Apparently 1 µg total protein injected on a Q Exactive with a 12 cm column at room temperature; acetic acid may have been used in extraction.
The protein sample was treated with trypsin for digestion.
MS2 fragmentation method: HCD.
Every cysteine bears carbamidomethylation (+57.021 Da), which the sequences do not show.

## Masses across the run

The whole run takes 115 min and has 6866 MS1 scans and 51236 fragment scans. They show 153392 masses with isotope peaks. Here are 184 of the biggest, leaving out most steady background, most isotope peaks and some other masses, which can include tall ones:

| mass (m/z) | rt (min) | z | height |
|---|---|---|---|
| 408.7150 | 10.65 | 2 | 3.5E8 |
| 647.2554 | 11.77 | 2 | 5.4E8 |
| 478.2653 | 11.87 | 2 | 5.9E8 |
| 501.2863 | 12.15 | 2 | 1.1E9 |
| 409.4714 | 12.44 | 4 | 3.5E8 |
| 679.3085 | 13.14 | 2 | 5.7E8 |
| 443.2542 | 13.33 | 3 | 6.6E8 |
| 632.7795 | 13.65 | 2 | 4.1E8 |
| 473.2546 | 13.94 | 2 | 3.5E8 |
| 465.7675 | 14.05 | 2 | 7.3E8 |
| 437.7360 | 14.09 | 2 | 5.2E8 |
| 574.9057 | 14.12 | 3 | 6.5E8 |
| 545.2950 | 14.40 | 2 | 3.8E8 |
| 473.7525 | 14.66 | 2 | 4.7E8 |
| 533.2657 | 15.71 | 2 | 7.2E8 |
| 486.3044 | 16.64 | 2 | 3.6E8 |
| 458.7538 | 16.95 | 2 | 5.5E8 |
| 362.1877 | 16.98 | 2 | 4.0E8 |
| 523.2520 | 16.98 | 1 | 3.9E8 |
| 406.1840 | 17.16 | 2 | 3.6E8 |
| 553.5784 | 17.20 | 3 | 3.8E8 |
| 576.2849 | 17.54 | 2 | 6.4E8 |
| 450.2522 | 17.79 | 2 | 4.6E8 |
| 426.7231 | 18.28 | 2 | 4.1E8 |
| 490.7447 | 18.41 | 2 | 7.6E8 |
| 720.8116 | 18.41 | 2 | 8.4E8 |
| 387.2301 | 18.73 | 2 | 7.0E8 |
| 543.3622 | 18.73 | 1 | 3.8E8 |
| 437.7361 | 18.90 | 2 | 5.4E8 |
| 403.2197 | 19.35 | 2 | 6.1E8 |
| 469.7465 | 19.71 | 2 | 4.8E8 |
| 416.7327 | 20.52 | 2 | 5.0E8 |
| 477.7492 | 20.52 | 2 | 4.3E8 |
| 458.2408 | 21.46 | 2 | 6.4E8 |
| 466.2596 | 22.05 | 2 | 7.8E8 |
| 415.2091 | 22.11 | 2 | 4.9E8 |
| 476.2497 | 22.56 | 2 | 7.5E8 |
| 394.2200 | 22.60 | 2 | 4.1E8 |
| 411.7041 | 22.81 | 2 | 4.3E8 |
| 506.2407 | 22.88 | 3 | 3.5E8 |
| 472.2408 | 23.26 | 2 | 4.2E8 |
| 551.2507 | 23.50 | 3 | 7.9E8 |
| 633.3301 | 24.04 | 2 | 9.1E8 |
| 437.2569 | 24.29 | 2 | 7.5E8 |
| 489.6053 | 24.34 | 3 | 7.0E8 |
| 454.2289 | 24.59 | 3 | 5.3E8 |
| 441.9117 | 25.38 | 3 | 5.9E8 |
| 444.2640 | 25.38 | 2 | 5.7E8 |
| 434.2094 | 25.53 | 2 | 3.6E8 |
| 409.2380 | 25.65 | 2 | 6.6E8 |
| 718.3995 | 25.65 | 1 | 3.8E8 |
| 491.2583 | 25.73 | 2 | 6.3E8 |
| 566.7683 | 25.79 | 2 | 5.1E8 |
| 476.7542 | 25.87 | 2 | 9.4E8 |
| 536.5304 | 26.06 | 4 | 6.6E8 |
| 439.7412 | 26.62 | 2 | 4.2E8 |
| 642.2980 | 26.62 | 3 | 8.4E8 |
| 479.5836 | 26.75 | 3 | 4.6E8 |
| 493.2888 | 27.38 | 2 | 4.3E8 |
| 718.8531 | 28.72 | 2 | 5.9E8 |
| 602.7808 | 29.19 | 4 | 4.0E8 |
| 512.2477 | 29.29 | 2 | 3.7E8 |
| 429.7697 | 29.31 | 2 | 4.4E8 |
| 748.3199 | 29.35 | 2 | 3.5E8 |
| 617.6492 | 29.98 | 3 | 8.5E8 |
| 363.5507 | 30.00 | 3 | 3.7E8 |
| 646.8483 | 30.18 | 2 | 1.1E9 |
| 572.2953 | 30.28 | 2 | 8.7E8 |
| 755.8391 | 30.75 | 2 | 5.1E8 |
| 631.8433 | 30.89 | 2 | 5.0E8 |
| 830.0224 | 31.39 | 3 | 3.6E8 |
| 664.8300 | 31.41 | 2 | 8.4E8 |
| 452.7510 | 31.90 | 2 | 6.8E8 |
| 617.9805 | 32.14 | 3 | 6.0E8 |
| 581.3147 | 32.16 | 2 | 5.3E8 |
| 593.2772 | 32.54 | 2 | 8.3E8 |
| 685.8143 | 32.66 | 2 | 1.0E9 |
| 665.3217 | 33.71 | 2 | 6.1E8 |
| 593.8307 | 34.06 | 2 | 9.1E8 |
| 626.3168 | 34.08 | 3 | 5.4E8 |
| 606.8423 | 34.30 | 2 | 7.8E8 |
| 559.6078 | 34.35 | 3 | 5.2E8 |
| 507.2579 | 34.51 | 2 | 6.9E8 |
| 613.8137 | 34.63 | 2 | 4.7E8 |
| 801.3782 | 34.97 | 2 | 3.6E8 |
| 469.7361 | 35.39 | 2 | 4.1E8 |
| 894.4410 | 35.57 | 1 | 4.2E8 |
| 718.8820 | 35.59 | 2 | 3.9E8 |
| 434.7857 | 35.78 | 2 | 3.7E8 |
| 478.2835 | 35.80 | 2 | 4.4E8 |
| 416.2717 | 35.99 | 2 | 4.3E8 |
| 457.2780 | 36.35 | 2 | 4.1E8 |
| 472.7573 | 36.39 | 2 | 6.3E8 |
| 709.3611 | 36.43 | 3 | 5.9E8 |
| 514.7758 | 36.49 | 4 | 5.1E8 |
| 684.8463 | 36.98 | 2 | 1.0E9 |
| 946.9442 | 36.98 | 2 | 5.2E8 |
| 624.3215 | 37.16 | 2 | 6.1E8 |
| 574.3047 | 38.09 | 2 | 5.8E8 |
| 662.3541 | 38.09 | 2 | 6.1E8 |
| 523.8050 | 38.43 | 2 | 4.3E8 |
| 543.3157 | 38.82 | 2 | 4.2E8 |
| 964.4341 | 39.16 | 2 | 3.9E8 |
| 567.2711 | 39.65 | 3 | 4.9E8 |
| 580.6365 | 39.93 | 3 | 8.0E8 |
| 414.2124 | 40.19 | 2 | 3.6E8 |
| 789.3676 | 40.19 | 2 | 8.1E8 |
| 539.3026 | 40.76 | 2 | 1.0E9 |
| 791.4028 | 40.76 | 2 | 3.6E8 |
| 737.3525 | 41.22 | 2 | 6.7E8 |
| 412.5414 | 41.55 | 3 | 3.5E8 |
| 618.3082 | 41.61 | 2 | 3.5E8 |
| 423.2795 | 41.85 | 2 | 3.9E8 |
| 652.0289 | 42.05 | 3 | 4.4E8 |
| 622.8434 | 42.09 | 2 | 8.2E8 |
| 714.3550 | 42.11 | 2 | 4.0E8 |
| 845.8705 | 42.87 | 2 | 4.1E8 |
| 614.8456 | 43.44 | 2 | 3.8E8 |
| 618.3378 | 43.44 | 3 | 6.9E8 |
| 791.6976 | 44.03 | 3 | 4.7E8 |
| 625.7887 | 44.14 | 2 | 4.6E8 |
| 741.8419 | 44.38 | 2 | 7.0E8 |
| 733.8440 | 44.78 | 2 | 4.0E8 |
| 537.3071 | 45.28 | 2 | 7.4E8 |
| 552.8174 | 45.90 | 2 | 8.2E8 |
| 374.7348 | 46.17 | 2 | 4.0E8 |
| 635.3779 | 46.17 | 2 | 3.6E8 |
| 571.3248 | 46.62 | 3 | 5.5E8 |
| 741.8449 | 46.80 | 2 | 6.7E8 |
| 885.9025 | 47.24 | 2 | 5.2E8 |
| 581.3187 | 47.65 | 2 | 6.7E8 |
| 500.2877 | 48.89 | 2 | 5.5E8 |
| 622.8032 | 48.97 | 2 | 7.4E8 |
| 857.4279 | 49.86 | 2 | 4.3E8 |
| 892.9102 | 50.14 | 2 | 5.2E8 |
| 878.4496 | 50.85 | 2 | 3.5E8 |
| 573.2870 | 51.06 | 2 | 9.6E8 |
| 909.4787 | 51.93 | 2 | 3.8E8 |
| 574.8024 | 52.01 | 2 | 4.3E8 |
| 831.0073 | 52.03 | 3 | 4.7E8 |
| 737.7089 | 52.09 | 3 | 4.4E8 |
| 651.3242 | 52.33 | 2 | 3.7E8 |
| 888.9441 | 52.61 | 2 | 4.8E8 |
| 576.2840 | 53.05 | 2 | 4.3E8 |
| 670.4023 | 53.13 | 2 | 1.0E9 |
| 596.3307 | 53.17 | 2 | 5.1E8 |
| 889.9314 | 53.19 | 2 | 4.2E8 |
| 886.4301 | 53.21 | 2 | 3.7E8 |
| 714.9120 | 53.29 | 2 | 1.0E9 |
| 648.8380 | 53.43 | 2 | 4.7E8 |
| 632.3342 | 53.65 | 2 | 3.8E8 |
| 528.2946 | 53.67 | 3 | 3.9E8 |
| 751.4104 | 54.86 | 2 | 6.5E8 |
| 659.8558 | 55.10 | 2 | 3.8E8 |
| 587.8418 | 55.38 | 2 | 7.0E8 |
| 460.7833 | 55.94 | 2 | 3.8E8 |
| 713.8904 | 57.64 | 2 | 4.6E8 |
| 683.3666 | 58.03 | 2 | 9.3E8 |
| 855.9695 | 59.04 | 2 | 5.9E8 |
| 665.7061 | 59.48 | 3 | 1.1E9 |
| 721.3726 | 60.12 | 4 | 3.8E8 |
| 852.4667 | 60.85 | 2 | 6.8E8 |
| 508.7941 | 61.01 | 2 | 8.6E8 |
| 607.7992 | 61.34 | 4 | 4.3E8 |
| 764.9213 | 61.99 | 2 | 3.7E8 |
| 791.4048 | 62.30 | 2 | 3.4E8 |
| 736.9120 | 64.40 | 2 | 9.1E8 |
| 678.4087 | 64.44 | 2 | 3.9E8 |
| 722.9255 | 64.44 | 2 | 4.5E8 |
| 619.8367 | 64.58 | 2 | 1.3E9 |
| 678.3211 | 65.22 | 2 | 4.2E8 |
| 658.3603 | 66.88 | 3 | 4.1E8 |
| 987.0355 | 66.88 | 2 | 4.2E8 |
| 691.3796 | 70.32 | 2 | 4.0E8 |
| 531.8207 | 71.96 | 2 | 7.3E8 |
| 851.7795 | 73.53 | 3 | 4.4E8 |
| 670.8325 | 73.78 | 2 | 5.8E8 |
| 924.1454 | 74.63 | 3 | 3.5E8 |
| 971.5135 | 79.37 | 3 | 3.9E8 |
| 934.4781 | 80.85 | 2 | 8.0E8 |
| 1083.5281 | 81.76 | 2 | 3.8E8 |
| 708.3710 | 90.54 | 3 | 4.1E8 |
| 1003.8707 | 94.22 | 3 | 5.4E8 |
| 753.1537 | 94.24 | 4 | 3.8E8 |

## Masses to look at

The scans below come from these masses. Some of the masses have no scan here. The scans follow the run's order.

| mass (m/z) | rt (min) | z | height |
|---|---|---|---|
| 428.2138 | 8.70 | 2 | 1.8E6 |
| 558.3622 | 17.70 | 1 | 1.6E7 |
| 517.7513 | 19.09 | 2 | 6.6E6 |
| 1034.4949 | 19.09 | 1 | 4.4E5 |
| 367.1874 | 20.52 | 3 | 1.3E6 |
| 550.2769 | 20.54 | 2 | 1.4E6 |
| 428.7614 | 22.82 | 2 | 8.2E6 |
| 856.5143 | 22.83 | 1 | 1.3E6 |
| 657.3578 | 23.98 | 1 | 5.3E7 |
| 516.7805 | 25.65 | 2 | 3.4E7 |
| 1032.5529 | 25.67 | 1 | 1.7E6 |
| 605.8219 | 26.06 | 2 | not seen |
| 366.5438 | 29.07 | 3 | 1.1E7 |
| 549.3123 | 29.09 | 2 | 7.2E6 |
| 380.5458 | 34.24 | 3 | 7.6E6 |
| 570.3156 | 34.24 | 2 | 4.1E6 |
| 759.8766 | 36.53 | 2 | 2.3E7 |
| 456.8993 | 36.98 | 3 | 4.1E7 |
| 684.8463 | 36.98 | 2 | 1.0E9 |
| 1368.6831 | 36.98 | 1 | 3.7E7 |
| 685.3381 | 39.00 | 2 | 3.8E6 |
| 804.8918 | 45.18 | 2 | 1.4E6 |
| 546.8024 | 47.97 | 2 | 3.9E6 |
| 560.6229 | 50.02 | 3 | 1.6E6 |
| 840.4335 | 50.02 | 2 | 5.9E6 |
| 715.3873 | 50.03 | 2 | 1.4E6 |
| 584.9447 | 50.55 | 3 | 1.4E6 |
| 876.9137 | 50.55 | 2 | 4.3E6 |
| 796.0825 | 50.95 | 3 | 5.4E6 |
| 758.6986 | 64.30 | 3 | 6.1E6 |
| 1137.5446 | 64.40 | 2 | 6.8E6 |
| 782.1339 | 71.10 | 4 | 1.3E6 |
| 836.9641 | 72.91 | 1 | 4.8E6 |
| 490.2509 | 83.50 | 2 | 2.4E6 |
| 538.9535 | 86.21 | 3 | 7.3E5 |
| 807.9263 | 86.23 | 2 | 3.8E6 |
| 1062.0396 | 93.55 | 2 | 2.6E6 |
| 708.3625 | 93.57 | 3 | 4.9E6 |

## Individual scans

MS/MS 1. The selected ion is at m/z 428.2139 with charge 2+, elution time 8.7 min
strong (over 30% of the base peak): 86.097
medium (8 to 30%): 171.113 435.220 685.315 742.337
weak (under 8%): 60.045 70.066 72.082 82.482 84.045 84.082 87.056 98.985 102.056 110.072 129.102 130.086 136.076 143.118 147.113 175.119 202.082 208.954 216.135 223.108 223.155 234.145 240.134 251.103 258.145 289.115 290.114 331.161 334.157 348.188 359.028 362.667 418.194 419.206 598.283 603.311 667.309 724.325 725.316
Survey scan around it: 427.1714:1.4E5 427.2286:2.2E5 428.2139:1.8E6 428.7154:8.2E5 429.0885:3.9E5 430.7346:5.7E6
Labelled peaks: 147.113 [y1], 234.145 [y2], 348.188 [y3], 435.220 [y4], 598.283 [y5], 685.315 [y6], 742.337 [y7], 171.113 [b2], 258.145 [b3], 129.102 [y1-H2O], 130.086 [y1-NH3], 216.135 [y2-H2O], 331.161 [y3-NH3], 418.194 [y4-NH3], 667.309 [y6-H2O], 334.157 [y6-H2O^2], 724.325 [y7-H2O], 725.316 [y7-NH3], 362.667 [y7-H2O^2], 240.134 [b3-H2O], 143.118 [a2], 419.206 [precursor-H2O^2], 202.082 [int SN], 223.108 [int SY-CO], 251.103 [int SY], 289.115 [int SNS], 60.045 [immonium S], 84.082 [immonium K-NH3], 86.097 [immonium L/I], 87.056 [immonium N], 136.076 [immonium Y]
Ranking:
* LGSYSNSK	almost certain

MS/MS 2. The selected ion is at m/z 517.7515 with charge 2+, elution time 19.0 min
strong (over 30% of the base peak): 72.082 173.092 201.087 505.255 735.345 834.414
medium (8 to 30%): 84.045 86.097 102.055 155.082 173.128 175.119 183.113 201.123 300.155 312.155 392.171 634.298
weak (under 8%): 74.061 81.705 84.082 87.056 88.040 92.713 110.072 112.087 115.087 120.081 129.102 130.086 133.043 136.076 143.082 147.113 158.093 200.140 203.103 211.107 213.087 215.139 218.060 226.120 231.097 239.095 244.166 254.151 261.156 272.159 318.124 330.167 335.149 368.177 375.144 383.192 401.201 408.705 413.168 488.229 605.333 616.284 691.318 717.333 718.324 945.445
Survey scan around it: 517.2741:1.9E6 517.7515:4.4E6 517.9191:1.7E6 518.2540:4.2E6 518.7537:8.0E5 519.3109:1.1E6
Labelled peaks: 175.119 [y1], 335.149 [y2], 392.171 [y3], 505.255 [y4], 634.298 [y5], 735.345 [y6], 368.177 [y6^2], 834.414 [y7], 201.087 [b2], 300.155 [b3], 401.201 [b4], 158.093 [y1-NH3], 318.124 [y2-NH3], 375.144 [y3-NH3], 488.229 [y4-NH3], 616.284 [y5-H2O], 717.333 [y6-H2O], 718.324 [y6-NH3], 408.705 [y7-H2O^2], 945.445 [y8-H2O], 383.192 [b4-H2O], 173.092 [a2], 272.159 [a3], 173.128 [int VT-CO], 183.113 [int VT-H2O], 201.123 [int VT], 203.103 [int TE-CO], 213.087 [int TE-H2O], 218.060 [int GC], 231.097 [int TE], 312.155 [int EVT-H2O], 330.167 [int EVT], 72.082 [immonium V], 74.061 [immonium T], 84.045 [immonium E-H2O], 86.097 [immonium L/I], 102.055 [immonium E], 112.087 [immonium R-NH3], 133.043 [immonium C(cam)]
Ranking:
* AEVTELGCR	almost certain

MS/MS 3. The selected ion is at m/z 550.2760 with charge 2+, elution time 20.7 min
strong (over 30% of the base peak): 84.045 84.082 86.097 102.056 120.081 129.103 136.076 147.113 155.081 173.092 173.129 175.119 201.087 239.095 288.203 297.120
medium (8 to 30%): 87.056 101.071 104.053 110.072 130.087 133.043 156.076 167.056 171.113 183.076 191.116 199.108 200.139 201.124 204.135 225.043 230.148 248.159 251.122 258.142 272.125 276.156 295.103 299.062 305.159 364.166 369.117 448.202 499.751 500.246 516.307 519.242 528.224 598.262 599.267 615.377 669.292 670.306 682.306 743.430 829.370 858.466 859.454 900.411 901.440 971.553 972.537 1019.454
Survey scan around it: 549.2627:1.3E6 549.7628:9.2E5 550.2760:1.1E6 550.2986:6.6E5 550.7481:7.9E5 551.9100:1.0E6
Labelled peaks: 147.113 [y1], 248.159 [y2], 901.440 [y8], 499.751 [y9^2], 199.108 [b2], 129.103 [y1-H2O], 130.087 [y1-NH3], 230.148 [y2-H2O], 171.113 [a2], 258.142 [a3], 84.045 [immonium Q-NH3], 84.082 [immonium K-NH3], 101.071 [immonium Q], 120.081 [immonium F], 136.076 [immonium Y]
Ranking:
* TPSGQYFATK	highly likely
Likely interfering peptide: AEAFYAGDEK/2 at m/z 550.75, with 201.087 [b2], 272.125 [b3], 276.156 [y2], 448.202 [y4], 519.242 [y5], 682.306 [y6], 829.370 [y7], 900.411 [y8]

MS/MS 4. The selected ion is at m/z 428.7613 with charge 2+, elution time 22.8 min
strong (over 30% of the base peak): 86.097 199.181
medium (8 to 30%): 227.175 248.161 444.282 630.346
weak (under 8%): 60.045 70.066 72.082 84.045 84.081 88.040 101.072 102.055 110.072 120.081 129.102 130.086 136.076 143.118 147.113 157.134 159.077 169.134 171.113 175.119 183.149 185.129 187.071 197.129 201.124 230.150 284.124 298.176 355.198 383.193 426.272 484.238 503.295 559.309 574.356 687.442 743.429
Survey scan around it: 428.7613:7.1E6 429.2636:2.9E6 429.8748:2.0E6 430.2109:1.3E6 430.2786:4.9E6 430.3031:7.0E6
Labelled peaks: 147.113 [y1], 248.161 [y2], 444.282 [y4], 559.309 [y5], 630.346 [y6], 743.429 [y7], 227.175 [b2], 129.102 [y1-H2O], 130.086 [y1-NH3], 230.150 [y2-H2O], 426.272 [y4-H2O], 199.181 [a2], 157.134 [int LA-CO], 159.077 [int AD-CO], 169.134 [int PV-CO], 185.129 [int LA], 187.071 [int AD], 197.129 [int PV], 201.124 [int VT], 284.124 [int ADP], 298.176 [int PVT], 383.193 [int ADPV], 70.066 [immonium P], 72.082 [immonium V], 84.081 [immonium K-NH3], 86.097 [immonium L/I], 88.040 [immonium D]
Ranking:
* LLADPVTK	almost certain

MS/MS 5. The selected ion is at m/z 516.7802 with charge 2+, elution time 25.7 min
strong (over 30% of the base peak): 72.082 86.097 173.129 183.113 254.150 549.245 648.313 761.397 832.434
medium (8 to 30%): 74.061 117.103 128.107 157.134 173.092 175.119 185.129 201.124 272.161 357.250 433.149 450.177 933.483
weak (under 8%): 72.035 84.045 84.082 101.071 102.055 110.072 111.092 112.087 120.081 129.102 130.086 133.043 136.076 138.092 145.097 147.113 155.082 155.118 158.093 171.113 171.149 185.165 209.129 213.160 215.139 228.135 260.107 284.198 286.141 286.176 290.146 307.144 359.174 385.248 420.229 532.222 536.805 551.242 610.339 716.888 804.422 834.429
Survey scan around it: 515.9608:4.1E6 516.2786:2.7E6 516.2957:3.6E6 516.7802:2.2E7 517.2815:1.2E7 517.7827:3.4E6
Labelled peaks: 175.119 [y1], 290.146 [y2], 450.177 [y3], 549.245 [y4], 648.313 [y5], 761.397 [y6], 832.434 [y7], 933.483 [y8], 201.124 [b2], 272.161 [b3], 385.248 [b4], 158.093 [y1-NH3], 433.149 [y3-NH3], 532.222 [y4-NH3], 183.113 [b2-H2O], 254.150 [b3-H2O], 173.129 [a2], 357.250 [a4], 145.097 [int TA-CO], 155.082 [int TA-H2O], 157.134 [int AL-CO], 173.092 [int TA], 185.129 [int AL], 185.165 [int LV-CO], 213.160 [int LV], 260.107 [int VC], 284.198 [int ALV], 286.176 [int TAL], 359.174 [int VVC], 72.082 [immonium V], 74.061 [immonium T], 86.097 [immonium L/I], 112.087 [immonium R-NH3], 133.043 [immonium C(cam)]
Ranking:
* VTALVVCDR	almost certain

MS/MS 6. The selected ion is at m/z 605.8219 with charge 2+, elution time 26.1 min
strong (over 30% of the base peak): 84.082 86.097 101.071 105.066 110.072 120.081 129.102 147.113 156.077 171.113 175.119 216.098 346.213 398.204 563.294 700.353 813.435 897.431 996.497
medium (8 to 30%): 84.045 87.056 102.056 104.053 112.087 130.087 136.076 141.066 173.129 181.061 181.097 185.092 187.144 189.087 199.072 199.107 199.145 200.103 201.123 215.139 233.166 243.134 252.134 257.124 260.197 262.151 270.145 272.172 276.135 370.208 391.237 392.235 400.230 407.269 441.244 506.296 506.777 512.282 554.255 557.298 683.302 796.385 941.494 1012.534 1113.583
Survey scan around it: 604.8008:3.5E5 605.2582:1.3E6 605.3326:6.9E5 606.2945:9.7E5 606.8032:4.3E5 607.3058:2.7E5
Labelled peaks: 175.119 [y1], 272.172 [y2], 400.230 [y3], 563.294 [y4], 700.353 [y5], 813.435 [y6], 941.494 [y7], 1012.534 [y8], 1113.583 [y9], 557.298 [y9^2], 199.107 [b2], 270.145 [b3], 398.204 [b4], 181.097 [b2-H2O], 252.134 [b3-H2O], 171.113 [a2], 370.208 [a4], 84.045 [immonium Q-NH3], 86.097 [immonium L/I], 101.071 [immonium Q], 110.072 [immonium H], 112.087 [immonium R-NH3], 136.076 [immonium Y]
Ranking:
* PTAQIHYQPR	almost certain

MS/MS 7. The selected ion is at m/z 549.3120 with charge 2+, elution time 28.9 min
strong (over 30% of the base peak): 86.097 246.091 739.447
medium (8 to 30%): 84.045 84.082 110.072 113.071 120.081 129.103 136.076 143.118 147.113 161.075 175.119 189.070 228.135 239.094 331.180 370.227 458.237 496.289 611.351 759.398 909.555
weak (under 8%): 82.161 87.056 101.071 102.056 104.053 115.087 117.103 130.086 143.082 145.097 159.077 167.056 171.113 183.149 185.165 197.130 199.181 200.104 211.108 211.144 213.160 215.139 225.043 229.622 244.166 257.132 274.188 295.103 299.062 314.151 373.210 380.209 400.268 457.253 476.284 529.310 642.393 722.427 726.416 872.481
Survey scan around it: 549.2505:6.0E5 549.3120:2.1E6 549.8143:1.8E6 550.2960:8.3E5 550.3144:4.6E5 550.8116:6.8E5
Labelled peaks: 147.113 [y1], 244.166 [y2], 400.268 [y3], 529.310 [y4], 642.393 [y5], 739.447 [y6], 370.227 [y6^2], 909.555 [y8], 189.070 [b2], 246.091 [b3], 129.103 [y1-H2O], 130.086 [y1-NH3], 722.427 [y6-NH3], 161.075 [a2], 143.118 [int GL-CO], 171.113 [int GL], 183.149 [int LP-CO], 211.144 [int LP], 496.289 [int PLER], 84.045 [immonium E-H2O], 84.082 [immonium K-NH3], 86.097 [immonium L/I], 102.056 [immonium E], 104.053 [immonium M]
Ranking:
* GMGLPLERPK	almost certain

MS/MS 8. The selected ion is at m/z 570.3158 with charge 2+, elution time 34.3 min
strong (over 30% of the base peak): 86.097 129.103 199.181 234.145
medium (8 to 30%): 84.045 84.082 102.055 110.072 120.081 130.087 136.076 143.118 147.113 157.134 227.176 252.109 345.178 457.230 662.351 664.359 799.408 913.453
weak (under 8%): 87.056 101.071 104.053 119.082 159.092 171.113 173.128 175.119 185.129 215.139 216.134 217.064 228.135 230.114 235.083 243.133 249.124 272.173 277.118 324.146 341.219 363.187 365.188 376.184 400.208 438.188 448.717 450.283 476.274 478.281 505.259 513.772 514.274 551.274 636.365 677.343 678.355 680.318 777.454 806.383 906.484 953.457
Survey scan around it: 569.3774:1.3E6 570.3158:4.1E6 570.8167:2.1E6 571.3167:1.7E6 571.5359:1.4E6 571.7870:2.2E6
Labelled peaks: 147.113 [y1], 234.145 [y2], 363.187 [y3], 476.274 [y4], 662.351 [y5], 799.408 [y6], 400.208 [y6^2], 913.453 [y7], 457.230 [y7^2], 513.772 [y8^2], 227.176 [b2], 341.219 [b3], 478.281 [b4], 664.359 [b5], 906.484 [b7], 129.103 [y1-H2O], 130.087 [y1-NH3], 216.134 [y2-H2O], 345.178 [y3-H2O], 448.717 [y7-NH3^2], 505.259 [y8-NH3^2], 199.181 [a2], 450.283 [a4], 636.365 [a5], 215.139 [int LE-CO], 228.135 [int LN], 243.133 [int LE], 252.109 [int NH], 324.146 [int HW], 438.188 [int NHW], 551.274 [int LNHW], 84.045 [immonium E-H2O], 84.082 [immonium K-NH3], 86.097 [immonium L/I], 87.056 [immonium N], 102.055 [immonium E], 110.072 [immonium H], 159.092 [immonium W], 514.274 [y8^2+i]
Ranking:
* LLNHWLESK	almost certain

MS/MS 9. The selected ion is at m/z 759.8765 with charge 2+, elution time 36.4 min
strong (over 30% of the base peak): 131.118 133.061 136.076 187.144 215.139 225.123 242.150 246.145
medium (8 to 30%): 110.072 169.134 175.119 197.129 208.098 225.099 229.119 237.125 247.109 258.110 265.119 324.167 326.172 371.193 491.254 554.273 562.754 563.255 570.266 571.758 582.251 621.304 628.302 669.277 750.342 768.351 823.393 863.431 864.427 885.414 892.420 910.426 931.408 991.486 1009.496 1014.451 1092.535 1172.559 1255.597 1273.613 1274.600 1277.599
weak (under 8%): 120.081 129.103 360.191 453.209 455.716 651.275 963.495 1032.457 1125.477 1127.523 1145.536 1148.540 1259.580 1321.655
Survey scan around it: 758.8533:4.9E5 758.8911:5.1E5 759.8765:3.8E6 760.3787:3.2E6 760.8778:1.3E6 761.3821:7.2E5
Labelled peaks: 133.061 [y1], 246.145 [y2], 1277.599 [y11], 242.150 [b2], 371.193 [b3], 823.393 [b7], 910.426 [b8], 455.716 [b8^2], 1009.496 [b9], 1172.559 [b10], 1273.613 [b11], 229.119 [y2-NH3], 1259.580 [y11-H2O], 225.123 [b2-NH3], 892.420 [b8-H2O], 991.486 [b9-H2O], 1255.597 [b11-H2O], 628.302 [b11-H2O^2], 187.144 [int TL-CO], 197.129 [int TL-H2O], 215.139 [int TL], 225.099 [int HS], 237.125 [int YT-CO], 247.109 [int YT-H2O], 258.110 [int QE], 265.119 [int YT], 324.167 [int VHS], 453.209 [int SEVH], 110.072 [immonium H], 136.076 [immonium Y]
Ranking:
* LQESEVHSVYTLN	almost certain

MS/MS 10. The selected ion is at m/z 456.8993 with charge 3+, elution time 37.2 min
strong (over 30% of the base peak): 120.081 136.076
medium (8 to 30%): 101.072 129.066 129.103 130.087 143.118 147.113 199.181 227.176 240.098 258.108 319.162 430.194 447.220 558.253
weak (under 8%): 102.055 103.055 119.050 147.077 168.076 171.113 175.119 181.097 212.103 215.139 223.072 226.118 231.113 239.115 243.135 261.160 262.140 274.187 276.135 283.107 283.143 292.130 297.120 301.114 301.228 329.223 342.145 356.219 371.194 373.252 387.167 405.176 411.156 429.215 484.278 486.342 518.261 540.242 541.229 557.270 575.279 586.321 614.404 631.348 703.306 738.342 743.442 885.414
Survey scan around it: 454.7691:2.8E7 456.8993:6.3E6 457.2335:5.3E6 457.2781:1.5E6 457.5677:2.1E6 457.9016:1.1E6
Labelled peaks: 147.113 [y1], 262.140 [y2], 319.162 [y3], 447.220 [y4], 575.279 [y5], 738.342 [y6], 885.414 [y7], 227.176 [b2], 356.219 [b3], 484.278 [b4], 631.348 [b5], 129.103 [y1-H2O], 130.087 [y1-NH3], 429.215 [y4-H2O], 430.194 [y4-NH3], 557.270 [y5-H2O], 558.253 [y5-NH3], 199.181 [a2], 215.139 [int IE-CO], 240.098 [int EQ-H2O], 243.135 [int IE], 258.108 [int EQ], 276.135 [int QF], 292.130 [int YQ], 301.114 [int QGD], 371.194 [int IEQ], 387.167 [int EQF-H2O], 405.176 [int EQF], 518.261 [int IEQF], 101.072 [immonium Q], 102.055 [immonium E], 120.081 [immonium F], 136.076 [immonium Y]
Ranking:
* LIEQFYQQGDK	almost certain

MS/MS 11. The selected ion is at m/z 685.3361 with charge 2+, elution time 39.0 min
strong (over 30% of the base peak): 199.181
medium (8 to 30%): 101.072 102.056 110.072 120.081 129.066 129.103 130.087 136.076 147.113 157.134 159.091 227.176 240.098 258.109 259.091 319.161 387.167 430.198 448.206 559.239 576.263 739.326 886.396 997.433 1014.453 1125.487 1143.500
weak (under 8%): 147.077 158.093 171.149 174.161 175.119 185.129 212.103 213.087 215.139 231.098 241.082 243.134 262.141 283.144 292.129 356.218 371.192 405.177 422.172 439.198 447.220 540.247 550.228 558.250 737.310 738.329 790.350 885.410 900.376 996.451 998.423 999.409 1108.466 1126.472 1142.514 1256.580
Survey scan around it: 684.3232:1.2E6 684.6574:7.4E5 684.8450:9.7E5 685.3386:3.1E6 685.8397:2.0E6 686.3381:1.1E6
Relative to scan 10, the neutral mass is about 0.98 Da heavier. Recurring here: that scan's b2, b3, y1, y2 and y3. Moved by the same mass: scan 10's y4 to 448.206, y5 to 576.263, y6 to 739.326, y7 to 886.396.
Labelled peaks: 147.113 [y1], 262.141 [y2], 319.161 [y3], 448.206 [y4], 576.263 [y5], 739.326 [y6], 886.396 [y7], 1014.453 [y8], 1143.500 [y9], 1256.580 [y10], 227.176 [b2], 356.218 [b3], 129.103 [y1-H2O], 130.087 [y1-NH3], 430.198 [y4-H2O], 558.250 [y5-H2O], 559.239 [y5-NH3], 996.451 [y8-H2O], 997.433 [y8-NH3], 1125.487 [y9-H2O], 1126.472 [y9-NH3], 199.181 [a2], 215.139 [int IE-CO], 240.098 [int EQ-H2O], 243.134 [int IE], 258.109 [int EQ], 292.129 [int YQ], 371.192 [int IEQ], 387.167 [int EQF-H2O], 405.177 [int EQF], 439.198 [int QFY], 101.072 [immonium Q], 102.056 [immonium E], 120.081 [immonium F], 136.076 [immonium Y]
Ranking:
* LIEQFYQQ[+0.9840]GDK	more likely than not
* LIEQFYQ[+0.9840]QGDK	less likely
The peaks do not settle the modification site.

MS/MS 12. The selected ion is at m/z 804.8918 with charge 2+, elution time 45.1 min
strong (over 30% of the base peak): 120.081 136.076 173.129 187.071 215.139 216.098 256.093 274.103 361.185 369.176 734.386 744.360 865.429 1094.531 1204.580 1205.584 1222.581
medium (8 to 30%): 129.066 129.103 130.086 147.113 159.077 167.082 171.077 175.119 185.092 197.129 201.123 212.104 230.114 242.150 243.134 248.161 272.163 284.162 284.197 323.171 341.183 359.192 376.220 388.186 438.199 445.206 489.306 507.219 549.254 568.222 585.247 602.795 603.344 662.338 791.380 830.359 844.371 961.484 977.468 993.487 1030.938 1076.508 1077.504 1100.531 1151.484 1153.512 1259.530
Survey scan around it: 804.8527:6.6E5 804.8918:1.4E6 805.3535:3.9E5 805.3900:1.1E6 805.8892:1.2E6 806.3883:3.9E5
Labelled peaks: 147.113 [y1], 248.161 [y2], 376.220 [y3], 489.306 [y4], 603.344 [y5], 734.386 [y6], 865.429 [y7], 993.487 [y8], 1094.531 [y9], 187.071 [b2], 274.103 [b3], 744.360 [b7], 129.103 [y1-H2O], 130.086 [y1-NH3], 359.192 [y3-NH3], 1077.504 [y9-NH3], 1204.580 [y10-H2O], 602.795 [y10-H2O^2], 256.093 [b3-H2O], 369.176 [b4-H2O], 159.077 [a2], 173.129 [int SI-CO], 201.123 [int SI], 212.104 [int QT-H2O], 230.114 [int QT], 242.150 [int IQ], 1205.584 [y10-H2O+i]
Ranking:
* DASIQTQMMNLQTK	almost certain

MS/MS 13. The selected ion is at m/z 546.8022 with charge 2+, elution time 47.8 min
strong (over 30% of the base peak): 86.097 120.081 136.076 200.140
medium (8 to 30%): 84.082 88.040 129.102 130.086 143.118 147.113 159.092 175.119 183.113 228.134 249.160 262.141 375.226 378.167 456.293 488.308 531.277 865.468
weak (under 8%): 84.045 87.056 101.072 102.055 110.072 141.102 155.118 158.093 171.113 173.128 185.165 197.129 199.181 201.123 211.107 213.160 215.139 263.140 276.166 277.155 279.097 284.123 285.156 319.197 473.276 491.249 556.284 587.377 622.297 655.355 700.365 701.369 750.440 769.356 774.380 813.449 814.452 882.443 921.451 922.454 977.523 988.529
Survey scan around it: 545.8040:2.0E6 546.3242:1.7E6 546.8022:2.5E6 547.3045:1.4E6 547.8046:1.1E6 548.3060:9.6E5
Labelled peaks: 147.113 [y1], 262.141 [y2], 375.226 [y3], 488.308 [y4], 587.377 [y5], 750.440 [y6], 865.468 [y7], 228.134 [b2], 129.102 [y1-H2O], 130.086 [y1-NH3], 211.107 [b2-NH3], 700.365 [b6-H2O], 813.449 [b7-H2O], 87.056 [a1], 200.140 [a2], 185.165 [int VL-CO], 213.160 [int VL], 263.140 [int YV], 279.097 [int DY], 378.167 [int DYV], 491.249 [int LDYV], 84.082 [immonium K-NH3], 86.097 [immonium L/I], 88.040 [immonium D], 136.076 [immonium Y]
Ranking:
* NLDYVLLDK	almost certain

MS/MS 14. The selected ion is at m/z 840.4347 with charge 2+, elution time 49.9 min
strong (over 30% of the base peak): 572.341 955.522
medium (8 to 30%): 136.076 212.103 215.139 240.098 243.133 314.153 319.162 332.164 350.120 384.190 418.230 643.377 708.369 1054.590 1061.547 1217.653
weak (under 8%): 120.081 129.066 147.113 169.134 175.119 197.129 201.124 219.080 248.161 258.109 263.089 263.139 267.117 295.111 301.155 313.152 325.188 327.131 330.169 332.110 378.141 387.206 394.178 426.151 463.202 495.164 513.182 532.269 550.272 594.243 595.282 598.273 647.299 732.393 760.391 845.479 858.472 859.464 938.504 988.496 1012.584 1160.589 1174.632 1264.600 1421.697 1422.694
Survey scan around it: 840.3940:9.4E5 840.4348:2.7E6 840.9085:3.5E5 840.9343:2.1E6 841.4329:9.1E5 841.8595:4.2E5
Labelled peaks: 147.113 [y1], 248.161 [y2], 572.341 [y5], 643.377 [y6], 858.472 [y8], 955.522 [y9], 1054.590 [y10], 1217.653 [y11], 201.124 [b2], 332.164 [b3], 463.202 [b4], 938.504 [y9-NH3], 314.153 [b3-H2O], 169.134 [int VP-CO], 197.129 [int VP], 212.103 [int PN], 215.139 [int IT], 219.080 [int SM], 263.089 [int MM], 263.139 [int YV], 267.117 [int MY-CO], 295.111 [int MY], 313.152 [int PSQ], 325.188 [int PNI], 332.110 [int SMM-H2O], 350.120 [int SMM], 384.190 [int PSQA], 394.178 [int MYV], 426.151 [int MMY], 513.182 [int SMMY], 595.282 [int PSQAPN], 136.076 [immonium Y]
Ranking:
* LSMMYVPSQAPNITK	almost certain

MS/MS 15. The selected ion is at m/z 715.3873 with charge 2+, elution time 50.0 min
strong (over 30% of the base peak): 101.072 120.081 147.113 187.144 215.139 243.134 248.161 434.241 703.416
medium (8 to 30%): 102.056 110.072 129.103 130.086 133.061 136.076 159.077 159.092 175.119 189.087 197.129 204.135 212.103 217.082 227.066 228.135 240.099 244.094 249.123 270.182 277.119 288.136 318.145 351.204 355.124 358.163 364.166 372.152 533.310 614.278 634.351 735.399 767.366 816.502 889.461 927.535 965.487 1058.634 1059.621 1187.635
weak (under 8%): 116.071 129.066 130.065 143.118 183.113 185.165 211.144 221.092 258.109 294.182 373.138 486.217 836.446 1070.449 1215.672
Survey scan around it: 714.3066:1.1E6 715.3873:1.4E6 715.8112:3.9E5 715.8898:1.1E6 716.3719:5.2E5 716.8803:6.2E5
Labelled peaks: 147.113 [y1], 248.161 [y2], 434.241 [y3], 533.310 [y4], 703.416 [y6], 816.502 [y7], 1187.635 [y10], 243.134 [b2], 358.163 [b3], 486.217 [b4], 614.278 [b5], 129.103 [y1-H2O], 130.086 [y1-NH3], 927.535 [y8-NH3], 767.366 [b7-NH3], 215.139 [a2], 244.094 [int DQ], 270.182 [int GIV], 288.136 [int WT], 355.124 [int EDQ-H2O], 372.152 [int DQQ], 373.138 [int EDQ], 101.072 [immonium Q], 102.056 [immonium E], 159.092 [immonium W]
Ranking:
* IEDQQLGIVWTK	almost certain

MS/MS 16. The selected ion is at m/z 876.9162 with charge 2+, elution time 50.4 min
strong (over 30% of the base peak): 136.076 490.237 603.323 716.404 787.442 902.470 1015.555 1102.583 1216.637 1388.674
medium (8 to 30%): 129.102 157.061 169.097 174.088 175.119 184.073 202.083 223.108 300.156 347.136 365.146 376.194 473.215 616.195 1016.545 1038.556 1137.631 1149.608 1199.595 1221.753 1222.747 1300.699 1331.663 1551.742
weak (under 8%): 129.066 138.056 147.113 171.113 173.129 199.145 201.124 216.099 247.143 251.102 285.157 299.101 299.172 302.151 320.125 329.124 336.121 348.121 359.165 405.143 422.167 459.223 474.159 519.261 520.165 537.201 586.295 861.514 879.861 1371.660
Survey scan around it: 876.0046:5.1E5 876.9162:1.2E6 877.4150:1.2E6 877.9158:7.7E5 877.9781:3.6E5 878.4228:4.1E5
Labelled peaks: 175.119 [y1], 376.194 [y4], 490.237 [y5], 603.323 [y6], 716.404 [y7], 787.442 [y8], 902.470 [y9], 1015.555 [y10], 1102.583 [y11], 1216.637 [y12], 1331.663 [y13], 1388.674 [y14], 1551.742 [y15], 202.083 [b2], 365.146 [b3], 422.167 [b4], 537.201 [b5], 359.165 [y4-NH3], 473.215 [y5-NH3], 586.295 [y6-NH3], 1199.595 [y12-NH3], 1371.660 [y14-NH3], 184.073 [b2-H2O], 347.136 [b3-H2O], 348.121 [b3-NH3], 405.143 [b4-NH3], 520.165 [b5-NH3], 174.088 [a2], 173.129 [int SI-CO], 201.124 [int SI], 223.108 [int SY-CO], 251.102 [int SY], 285.157 [int ING], 300.156 [int IDA], 336.121 [int YGD], 136.076 [immonium Y]
Ranking:
* NSYGDNSIDAIINGGSR	almost certain

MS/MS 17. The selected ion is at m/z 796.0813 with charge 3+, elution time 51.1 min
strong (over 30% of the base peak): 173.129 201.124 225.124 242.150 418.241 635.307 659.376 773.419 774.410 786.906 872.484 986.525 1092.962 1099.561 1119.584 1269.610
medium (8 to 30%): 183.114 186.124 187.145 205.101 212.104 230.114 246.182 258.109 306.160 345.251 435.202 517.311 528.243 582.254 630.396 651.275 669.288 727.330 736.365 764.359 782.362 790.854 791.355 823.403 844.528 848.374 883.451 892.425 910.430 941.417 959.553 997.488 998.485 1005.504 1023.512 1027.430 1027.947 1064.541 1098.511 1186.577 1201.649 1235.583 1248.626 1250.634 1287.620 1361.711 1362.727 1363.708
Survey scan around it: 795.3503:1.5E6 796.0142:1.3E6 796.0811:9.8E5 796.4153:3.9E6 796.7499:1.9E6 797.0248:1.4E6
Labelled peaks: 246.182 [y2], 345.251 [y3], 173.129 [y3^2], 659.376 [y6], 773.419 [y7], 872.484 [y8], 986.525 [y9], 1363.708 [y12], 242.150 [b2], 823.403 [b7], 910.430 [b8], 1023.512 [b9], 1186.577 [b10], 1287.620 [b11], 1064.541 [y19-NH3^2], 225.124 [b2-NH3], 892.425 [b8-H2O], 1005.504 [b9-H2O], 1269.610 [b11-H2O], 635.307 [b11-H2O^2]
Ranking:
* LQESEVHSIYTLNVNGQEVVK	almost certain

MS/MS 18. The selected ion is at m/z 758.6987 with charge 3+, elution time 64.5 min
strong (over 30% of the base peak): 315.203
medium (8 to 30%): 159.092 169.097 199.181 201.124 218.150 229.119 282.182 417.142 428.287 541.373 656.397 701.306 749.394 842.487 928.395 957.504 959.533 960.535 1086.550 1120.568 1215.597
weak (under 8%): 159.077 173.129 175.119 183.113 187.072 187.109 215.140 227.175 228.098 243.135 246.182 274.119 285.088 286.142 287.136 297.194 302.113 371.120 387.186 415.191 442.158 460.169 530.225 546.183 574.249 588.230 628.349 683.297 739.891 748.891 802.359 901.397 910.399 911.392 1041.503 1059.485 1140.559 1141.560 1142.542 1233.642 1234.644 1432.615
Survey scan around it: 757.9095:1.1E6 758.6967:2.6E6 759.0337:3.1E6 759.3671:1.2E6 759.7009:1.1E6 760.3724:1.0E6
Labelled peaks: 218.150 [y2], 315.203 [y3], 428.287 [y4], 541.373 [y5], 656.397 [y6], 842.487 [y7], 957.504 [y8], 1086.550 [y9], 1215.597 [y10], 229.119 [b2], 286.142 [b3], 701.306 [b7], 802.359 [b8], 1059.485 [b11], 1432.615 [b14], 297.194 [y3-H2O], 683.297 [b7-H2O], 928.395 [b10-H2O], 1041.503 [b11-H2O], 201.124 [a2], 159.077 [int SA], 169.097 [int PA], 187.072 [int GE], 199.181 [int LL-CO], 215.140 [int LE-CO], 227.175 [int LL], 243.135 [int LE], 274.119 [int DW-CO], 282.182 [int LPA], 287.136 [int SAQ], 302.113 [int DW], 387.186 [int GSLE], 417.142 [int DWD], 530.225 [int DWDL], 546.183 [int EDWD], 159.092 [immonium W]
Ranking:
* IDGESAQTGSLEEDWDLLPAK	almost certain

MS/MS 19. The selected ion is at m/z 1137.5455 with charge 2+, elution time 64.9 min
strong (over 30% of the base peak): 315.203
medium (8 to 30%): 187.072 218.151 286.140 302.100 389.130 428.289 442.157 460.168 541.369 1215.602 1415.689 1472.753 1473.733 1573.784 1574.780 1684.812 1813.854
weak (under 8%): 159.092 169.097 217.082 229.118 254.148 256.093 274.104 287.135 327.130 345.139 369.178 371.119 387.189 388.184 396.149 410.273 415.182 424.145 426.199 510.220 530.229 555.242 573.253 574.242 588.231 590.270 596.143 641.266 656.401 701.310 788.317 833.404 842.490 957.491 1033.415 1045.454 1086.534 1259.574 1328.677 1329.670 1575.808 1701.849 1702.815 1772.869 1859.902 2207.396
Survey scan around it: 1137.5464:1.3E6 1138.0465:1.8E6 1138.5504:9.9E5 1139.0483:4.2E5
The same neutral mass as scan 18, at another charge and at about the same time. Shared peaks include scan 18's y3, y4, y5, y6, y7, y8, y9 and y10.
Labelled peaks: 218.151 [y2], 315.203 [y3], 428.289 [y4], 541.369 [y5], 656.401 [y6], 842.490 [y7], 957.491 [y8], 1086.534 [y9], 1215.602 [y10], 1328.677 [y11], 1415.689 [y12], 1472.753 [y13], 1573.784 [y14], 1701.849 [y15], 1772.869 [y16], 1859.902 [y17], 229.118 [b2], 286.140 [b3], 415.182 [b4], 573.253 [b6], 701.310 [b7], 1684.812 [y15-NH3], 555.242 [b6-H2O], 387.189 [a4], 169.097 [int PA], 187.072 [int GE], 217.082 [int ES], 256.093 [int GES-H2O], 274.104 [int GES], 287.135 [int SAQ], 302.100 [int DGE], 345.139 [int GESA], 388.184 [int SAQT], 389.130 [int DGES], 159.092 [immonium W], 1329.670 [y11+i], 1574.780 [y14+i]
Ranking:
* IDGESAQTGSLEEDWDLLPAK	almost certain

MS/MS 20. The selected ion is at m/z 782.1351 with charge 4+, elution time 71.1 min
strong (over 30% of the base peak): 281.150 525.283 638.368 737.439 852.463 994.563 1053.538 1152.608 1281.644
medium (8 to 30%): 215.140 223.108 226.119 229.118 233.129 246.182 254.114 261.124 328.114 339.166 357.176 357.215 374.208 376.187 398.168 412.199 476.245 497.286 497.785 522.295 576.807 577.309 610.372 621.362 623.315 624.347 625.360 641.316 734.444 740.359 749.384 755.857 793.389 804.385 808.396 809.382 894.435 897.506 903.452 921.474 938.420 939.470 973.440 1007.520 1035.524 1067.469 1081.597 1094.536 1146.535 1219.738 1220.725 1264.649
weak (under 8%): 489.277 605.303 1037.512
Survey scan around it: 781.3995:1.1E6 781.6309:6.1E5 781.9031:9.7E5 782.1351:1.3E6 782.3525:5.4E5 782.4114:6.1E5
Labelled peaks: 246.182 [y2], 522.295 [y4], 621.362 [y5], 734.444 [y6], 897.506 [y7], 994.563 [y8], 497.785 [y8^2], 1081.597 [y9], 357.215 [y3-H2O], 489.277 [y8-NH3^2], 254.114 [b3-H2O]
Ranking:
* SPSYYQFDHTLKPDDTFSPYLVFEVK via the M+2 peak	highly likely

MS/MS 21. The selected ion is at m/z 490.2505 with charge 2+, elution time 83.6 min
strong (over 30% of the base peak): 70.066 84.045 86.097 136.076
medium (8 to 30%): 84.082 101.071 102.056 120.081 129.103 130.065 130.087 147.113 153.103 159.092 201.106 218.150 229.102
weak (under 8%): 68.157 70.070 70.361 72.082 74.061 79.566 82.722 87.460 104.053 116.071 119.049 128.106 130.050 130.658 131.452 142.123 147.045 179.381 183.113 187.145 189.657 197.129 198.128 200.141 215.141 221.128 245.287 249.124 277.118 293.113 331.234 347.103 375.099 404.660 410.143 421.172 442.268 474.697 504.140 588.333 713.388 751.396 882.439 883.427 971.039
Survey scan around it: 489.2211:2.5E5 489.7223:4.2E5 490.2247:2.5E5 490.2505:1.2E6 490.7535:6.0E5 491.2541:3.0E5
Labelled peaks: 147.113 [y1], 218.150 [y2], 331.234 [y3], 588.333 [y5], 751.396 [y6], 882.439 [y7], 229.102 [b2], 129.103 [y1-H2O], 130.087 [y1-NH3], 200.141 [y2-H2O], 442.268 [y4-NH3], 201.106 [a2], 293.113 [int YE], 421.172 [int YEQ], 70.066 [immonium P], 84.045 [immonium E-H2O], 84.082 [immonium K-NH3], 86.097 [immonium L/I], 101.071 [immonium Q], 102.056 [immonium E], 104.053 [immonium M], 136.076 [immonium Y]
Ranking:
* PMYEQLAK	almost certain

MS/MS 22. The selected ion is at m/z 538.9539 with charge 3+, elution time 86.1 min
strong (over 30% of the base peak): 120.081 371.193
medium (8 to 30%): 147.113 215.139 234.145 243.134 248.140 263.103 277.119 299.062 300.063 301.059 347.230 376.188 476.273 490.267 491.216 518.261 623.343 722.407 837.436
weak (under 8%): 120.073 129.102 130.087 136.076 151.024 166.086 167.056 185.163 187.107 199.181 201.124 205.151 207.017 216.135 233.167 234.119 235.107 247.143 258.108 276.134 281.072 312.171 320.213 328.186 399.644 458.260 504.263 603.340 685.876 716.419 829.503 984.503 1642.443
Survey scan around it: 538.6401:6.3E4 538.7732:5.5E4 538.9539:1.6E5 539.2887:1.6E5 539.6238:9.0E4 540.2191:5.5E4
Labelled peaks: 147.113 [y1], 234.145 [y2], 347.230 [y3], 476.273 [y4], 623.343 [y5], 312.171 [y5^2], 722.407 [y6], 837.436 [y7], 984.503 [y8], 243.134 [b2], 371.193 [b3], 518.261 [b4], 129.102 [y1-H2O], 130.087 [y1-NH3], 216.135 [y2-H2O], 458.260 [y4-H2O], 215.139 [a2], 490.267 [a4], 201.124 [int LS], 235.107 [int FD-CO], 247.143 [int VF], 248.140 [int QF-CO], 258.108 [int EQ], 263.103 [int FD], 276.134 [int QF], 277.119 [int FE], 376.188 [int IFD], 491.216 [int DVFE], 120.081 [immonium F]
Ranking:
* LEQFIFDVFELSK	almost certain

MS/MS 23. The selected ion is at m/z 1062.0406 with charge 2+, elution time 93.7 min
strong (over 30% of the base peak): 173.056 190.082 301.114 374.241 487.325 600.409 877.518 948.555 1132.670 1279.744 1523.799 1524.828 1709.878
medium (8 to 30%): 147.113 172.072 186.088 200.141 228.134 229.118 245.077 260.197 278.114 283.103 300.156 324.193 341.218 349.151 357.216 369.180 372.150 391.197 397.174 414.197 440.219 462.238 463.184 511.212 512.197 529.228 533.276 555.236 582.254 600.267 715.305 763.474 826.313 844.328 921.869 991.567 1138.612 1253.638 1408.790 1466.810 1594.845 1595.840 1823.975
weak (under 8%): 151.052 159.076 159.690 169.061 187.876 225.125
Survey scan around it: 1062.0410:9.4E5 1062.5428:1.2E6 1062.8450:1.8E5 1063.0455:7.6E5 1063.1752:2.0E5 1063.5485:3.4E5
Labelled peaks: 147.113 [y1], 260.197 [y2], 374.241 [y3], 487.325 [y4], 600.409 [y5], 763.474 [y6], 877.518 [y7], 948.555 [y8], 1132.670 [y10], 1279.744 [y11], 1408.790 [y12], 1523.799 [y13], 1594.845 [y14], 1709.878 [y15], 173.056 [b2], 301.114 [b3], 414.197 [b4], 529.228 [b5], 600.267 [b6], 844.328 [b8], 357.216 [y3-NH3], 283.103 [b3-H2O], 397.174 [b4-NH3], 511.212 [b5-H2O], 512.197 [b5-NH3], 582.254 [b6-H2O], 826.313 [b8-H2O], 186.088 [int GQ], 200.141 [int IN-CO], 228.134 [int IN], 229.118 [int LD], 245.077 [int DE], 278.114 [int NY], 300.156 [int LDA], 341.218 [int LIN], 349.151 [int ANY], 391.197 [int NYL], 462.238 [int LANY], 463.184 [int ADEF], 1595.840 [y14+i]
Ranking:
* DGQLDADEFALANYLINLK	almost certain

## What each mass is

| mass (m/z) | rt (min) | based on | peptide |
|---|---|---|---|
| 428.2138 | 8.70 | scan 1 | LGSYSNSK |
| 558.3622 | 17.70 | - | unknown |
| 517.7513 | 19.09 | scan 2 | AEVTELGCR |
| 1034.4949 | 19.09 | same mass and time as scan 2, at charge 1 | AEVTELGCR |
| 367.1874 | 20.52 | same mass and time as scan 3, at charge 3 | TPSGQYFATK |
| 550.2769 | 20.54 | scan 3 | TPSGQYFATK |
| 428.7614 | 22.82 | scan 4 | LLADPVTK |
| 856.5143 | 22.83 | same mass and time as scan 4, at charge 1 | LLADPVTK |
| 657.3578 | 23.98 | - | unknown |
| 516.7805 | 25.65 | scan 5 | VTALVVCDR |
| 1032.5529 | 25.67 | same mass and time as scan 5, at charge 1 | VTALVVCDR |
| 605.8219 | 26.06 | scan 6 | PTAQIHYQPR |
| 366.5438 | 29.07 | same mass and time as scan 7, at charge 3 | GMGLPLERPK |
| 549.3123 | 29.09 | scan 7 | GMGLPLERPK |
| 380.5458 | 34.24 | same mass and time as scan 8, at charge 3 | LLNHWLESK |
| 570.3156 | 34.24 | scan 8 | LLNHWLESK |
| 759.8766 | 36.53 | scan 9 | LQESEVHSVYTLN |
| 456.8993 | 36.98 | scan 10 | LIEQFYQQGDK |
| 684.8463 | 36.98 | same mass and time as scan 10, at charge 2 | LIEQFYQQGDK |
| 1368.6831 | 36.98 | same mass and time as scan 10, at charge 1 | LIEQFYQQGDK |
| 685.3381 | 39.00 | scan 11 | LIEQFYQQ[+0.9840]GDK (site uncertain) |
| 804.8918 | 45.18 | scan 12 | DASIQTQMMNLQTK |
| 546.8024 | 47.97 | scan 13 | NLDYVLLDK |
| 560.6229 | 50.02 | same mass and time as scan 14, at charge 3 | LSMMYVPSQAPNITK |
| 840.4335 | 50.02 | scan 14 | LSMMYVPSQAPNITK |
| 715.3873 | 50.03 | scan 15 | IEDQQLGIVWTK |
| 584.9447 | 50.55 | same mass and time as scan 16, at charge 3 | NSYGDNSIDAIINGGSR |
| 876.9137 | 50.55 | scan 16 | NSYGDNSIDAIINGGSR |
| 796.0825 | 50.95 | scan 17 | LQESEVHSIYTLNVNGQEVVK |
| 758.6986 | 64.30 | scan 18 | IDGESAQTGSLEEDWDLLPAK |
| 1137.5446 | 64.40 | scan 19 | IDGESAQTGSLEEDWDLLPAK |
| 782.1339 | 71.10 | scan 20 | SPSYYQFDHTLKPDDTFSPYLVFEVK via the M+2 peak |
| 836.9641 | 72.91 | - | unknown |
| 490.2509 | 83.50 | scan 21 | PMYEQLAK |
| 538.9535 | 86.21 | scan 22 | LEQFIFDVFELSK |
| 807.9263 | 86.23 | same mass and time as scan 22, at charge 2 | LEQFIFDVFELSK |
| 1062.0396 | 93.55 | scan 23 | DGQLDADEFALANYLINLK |
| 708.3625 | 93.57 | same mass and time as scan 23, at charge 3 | DGQLDADEFALANYLINLK |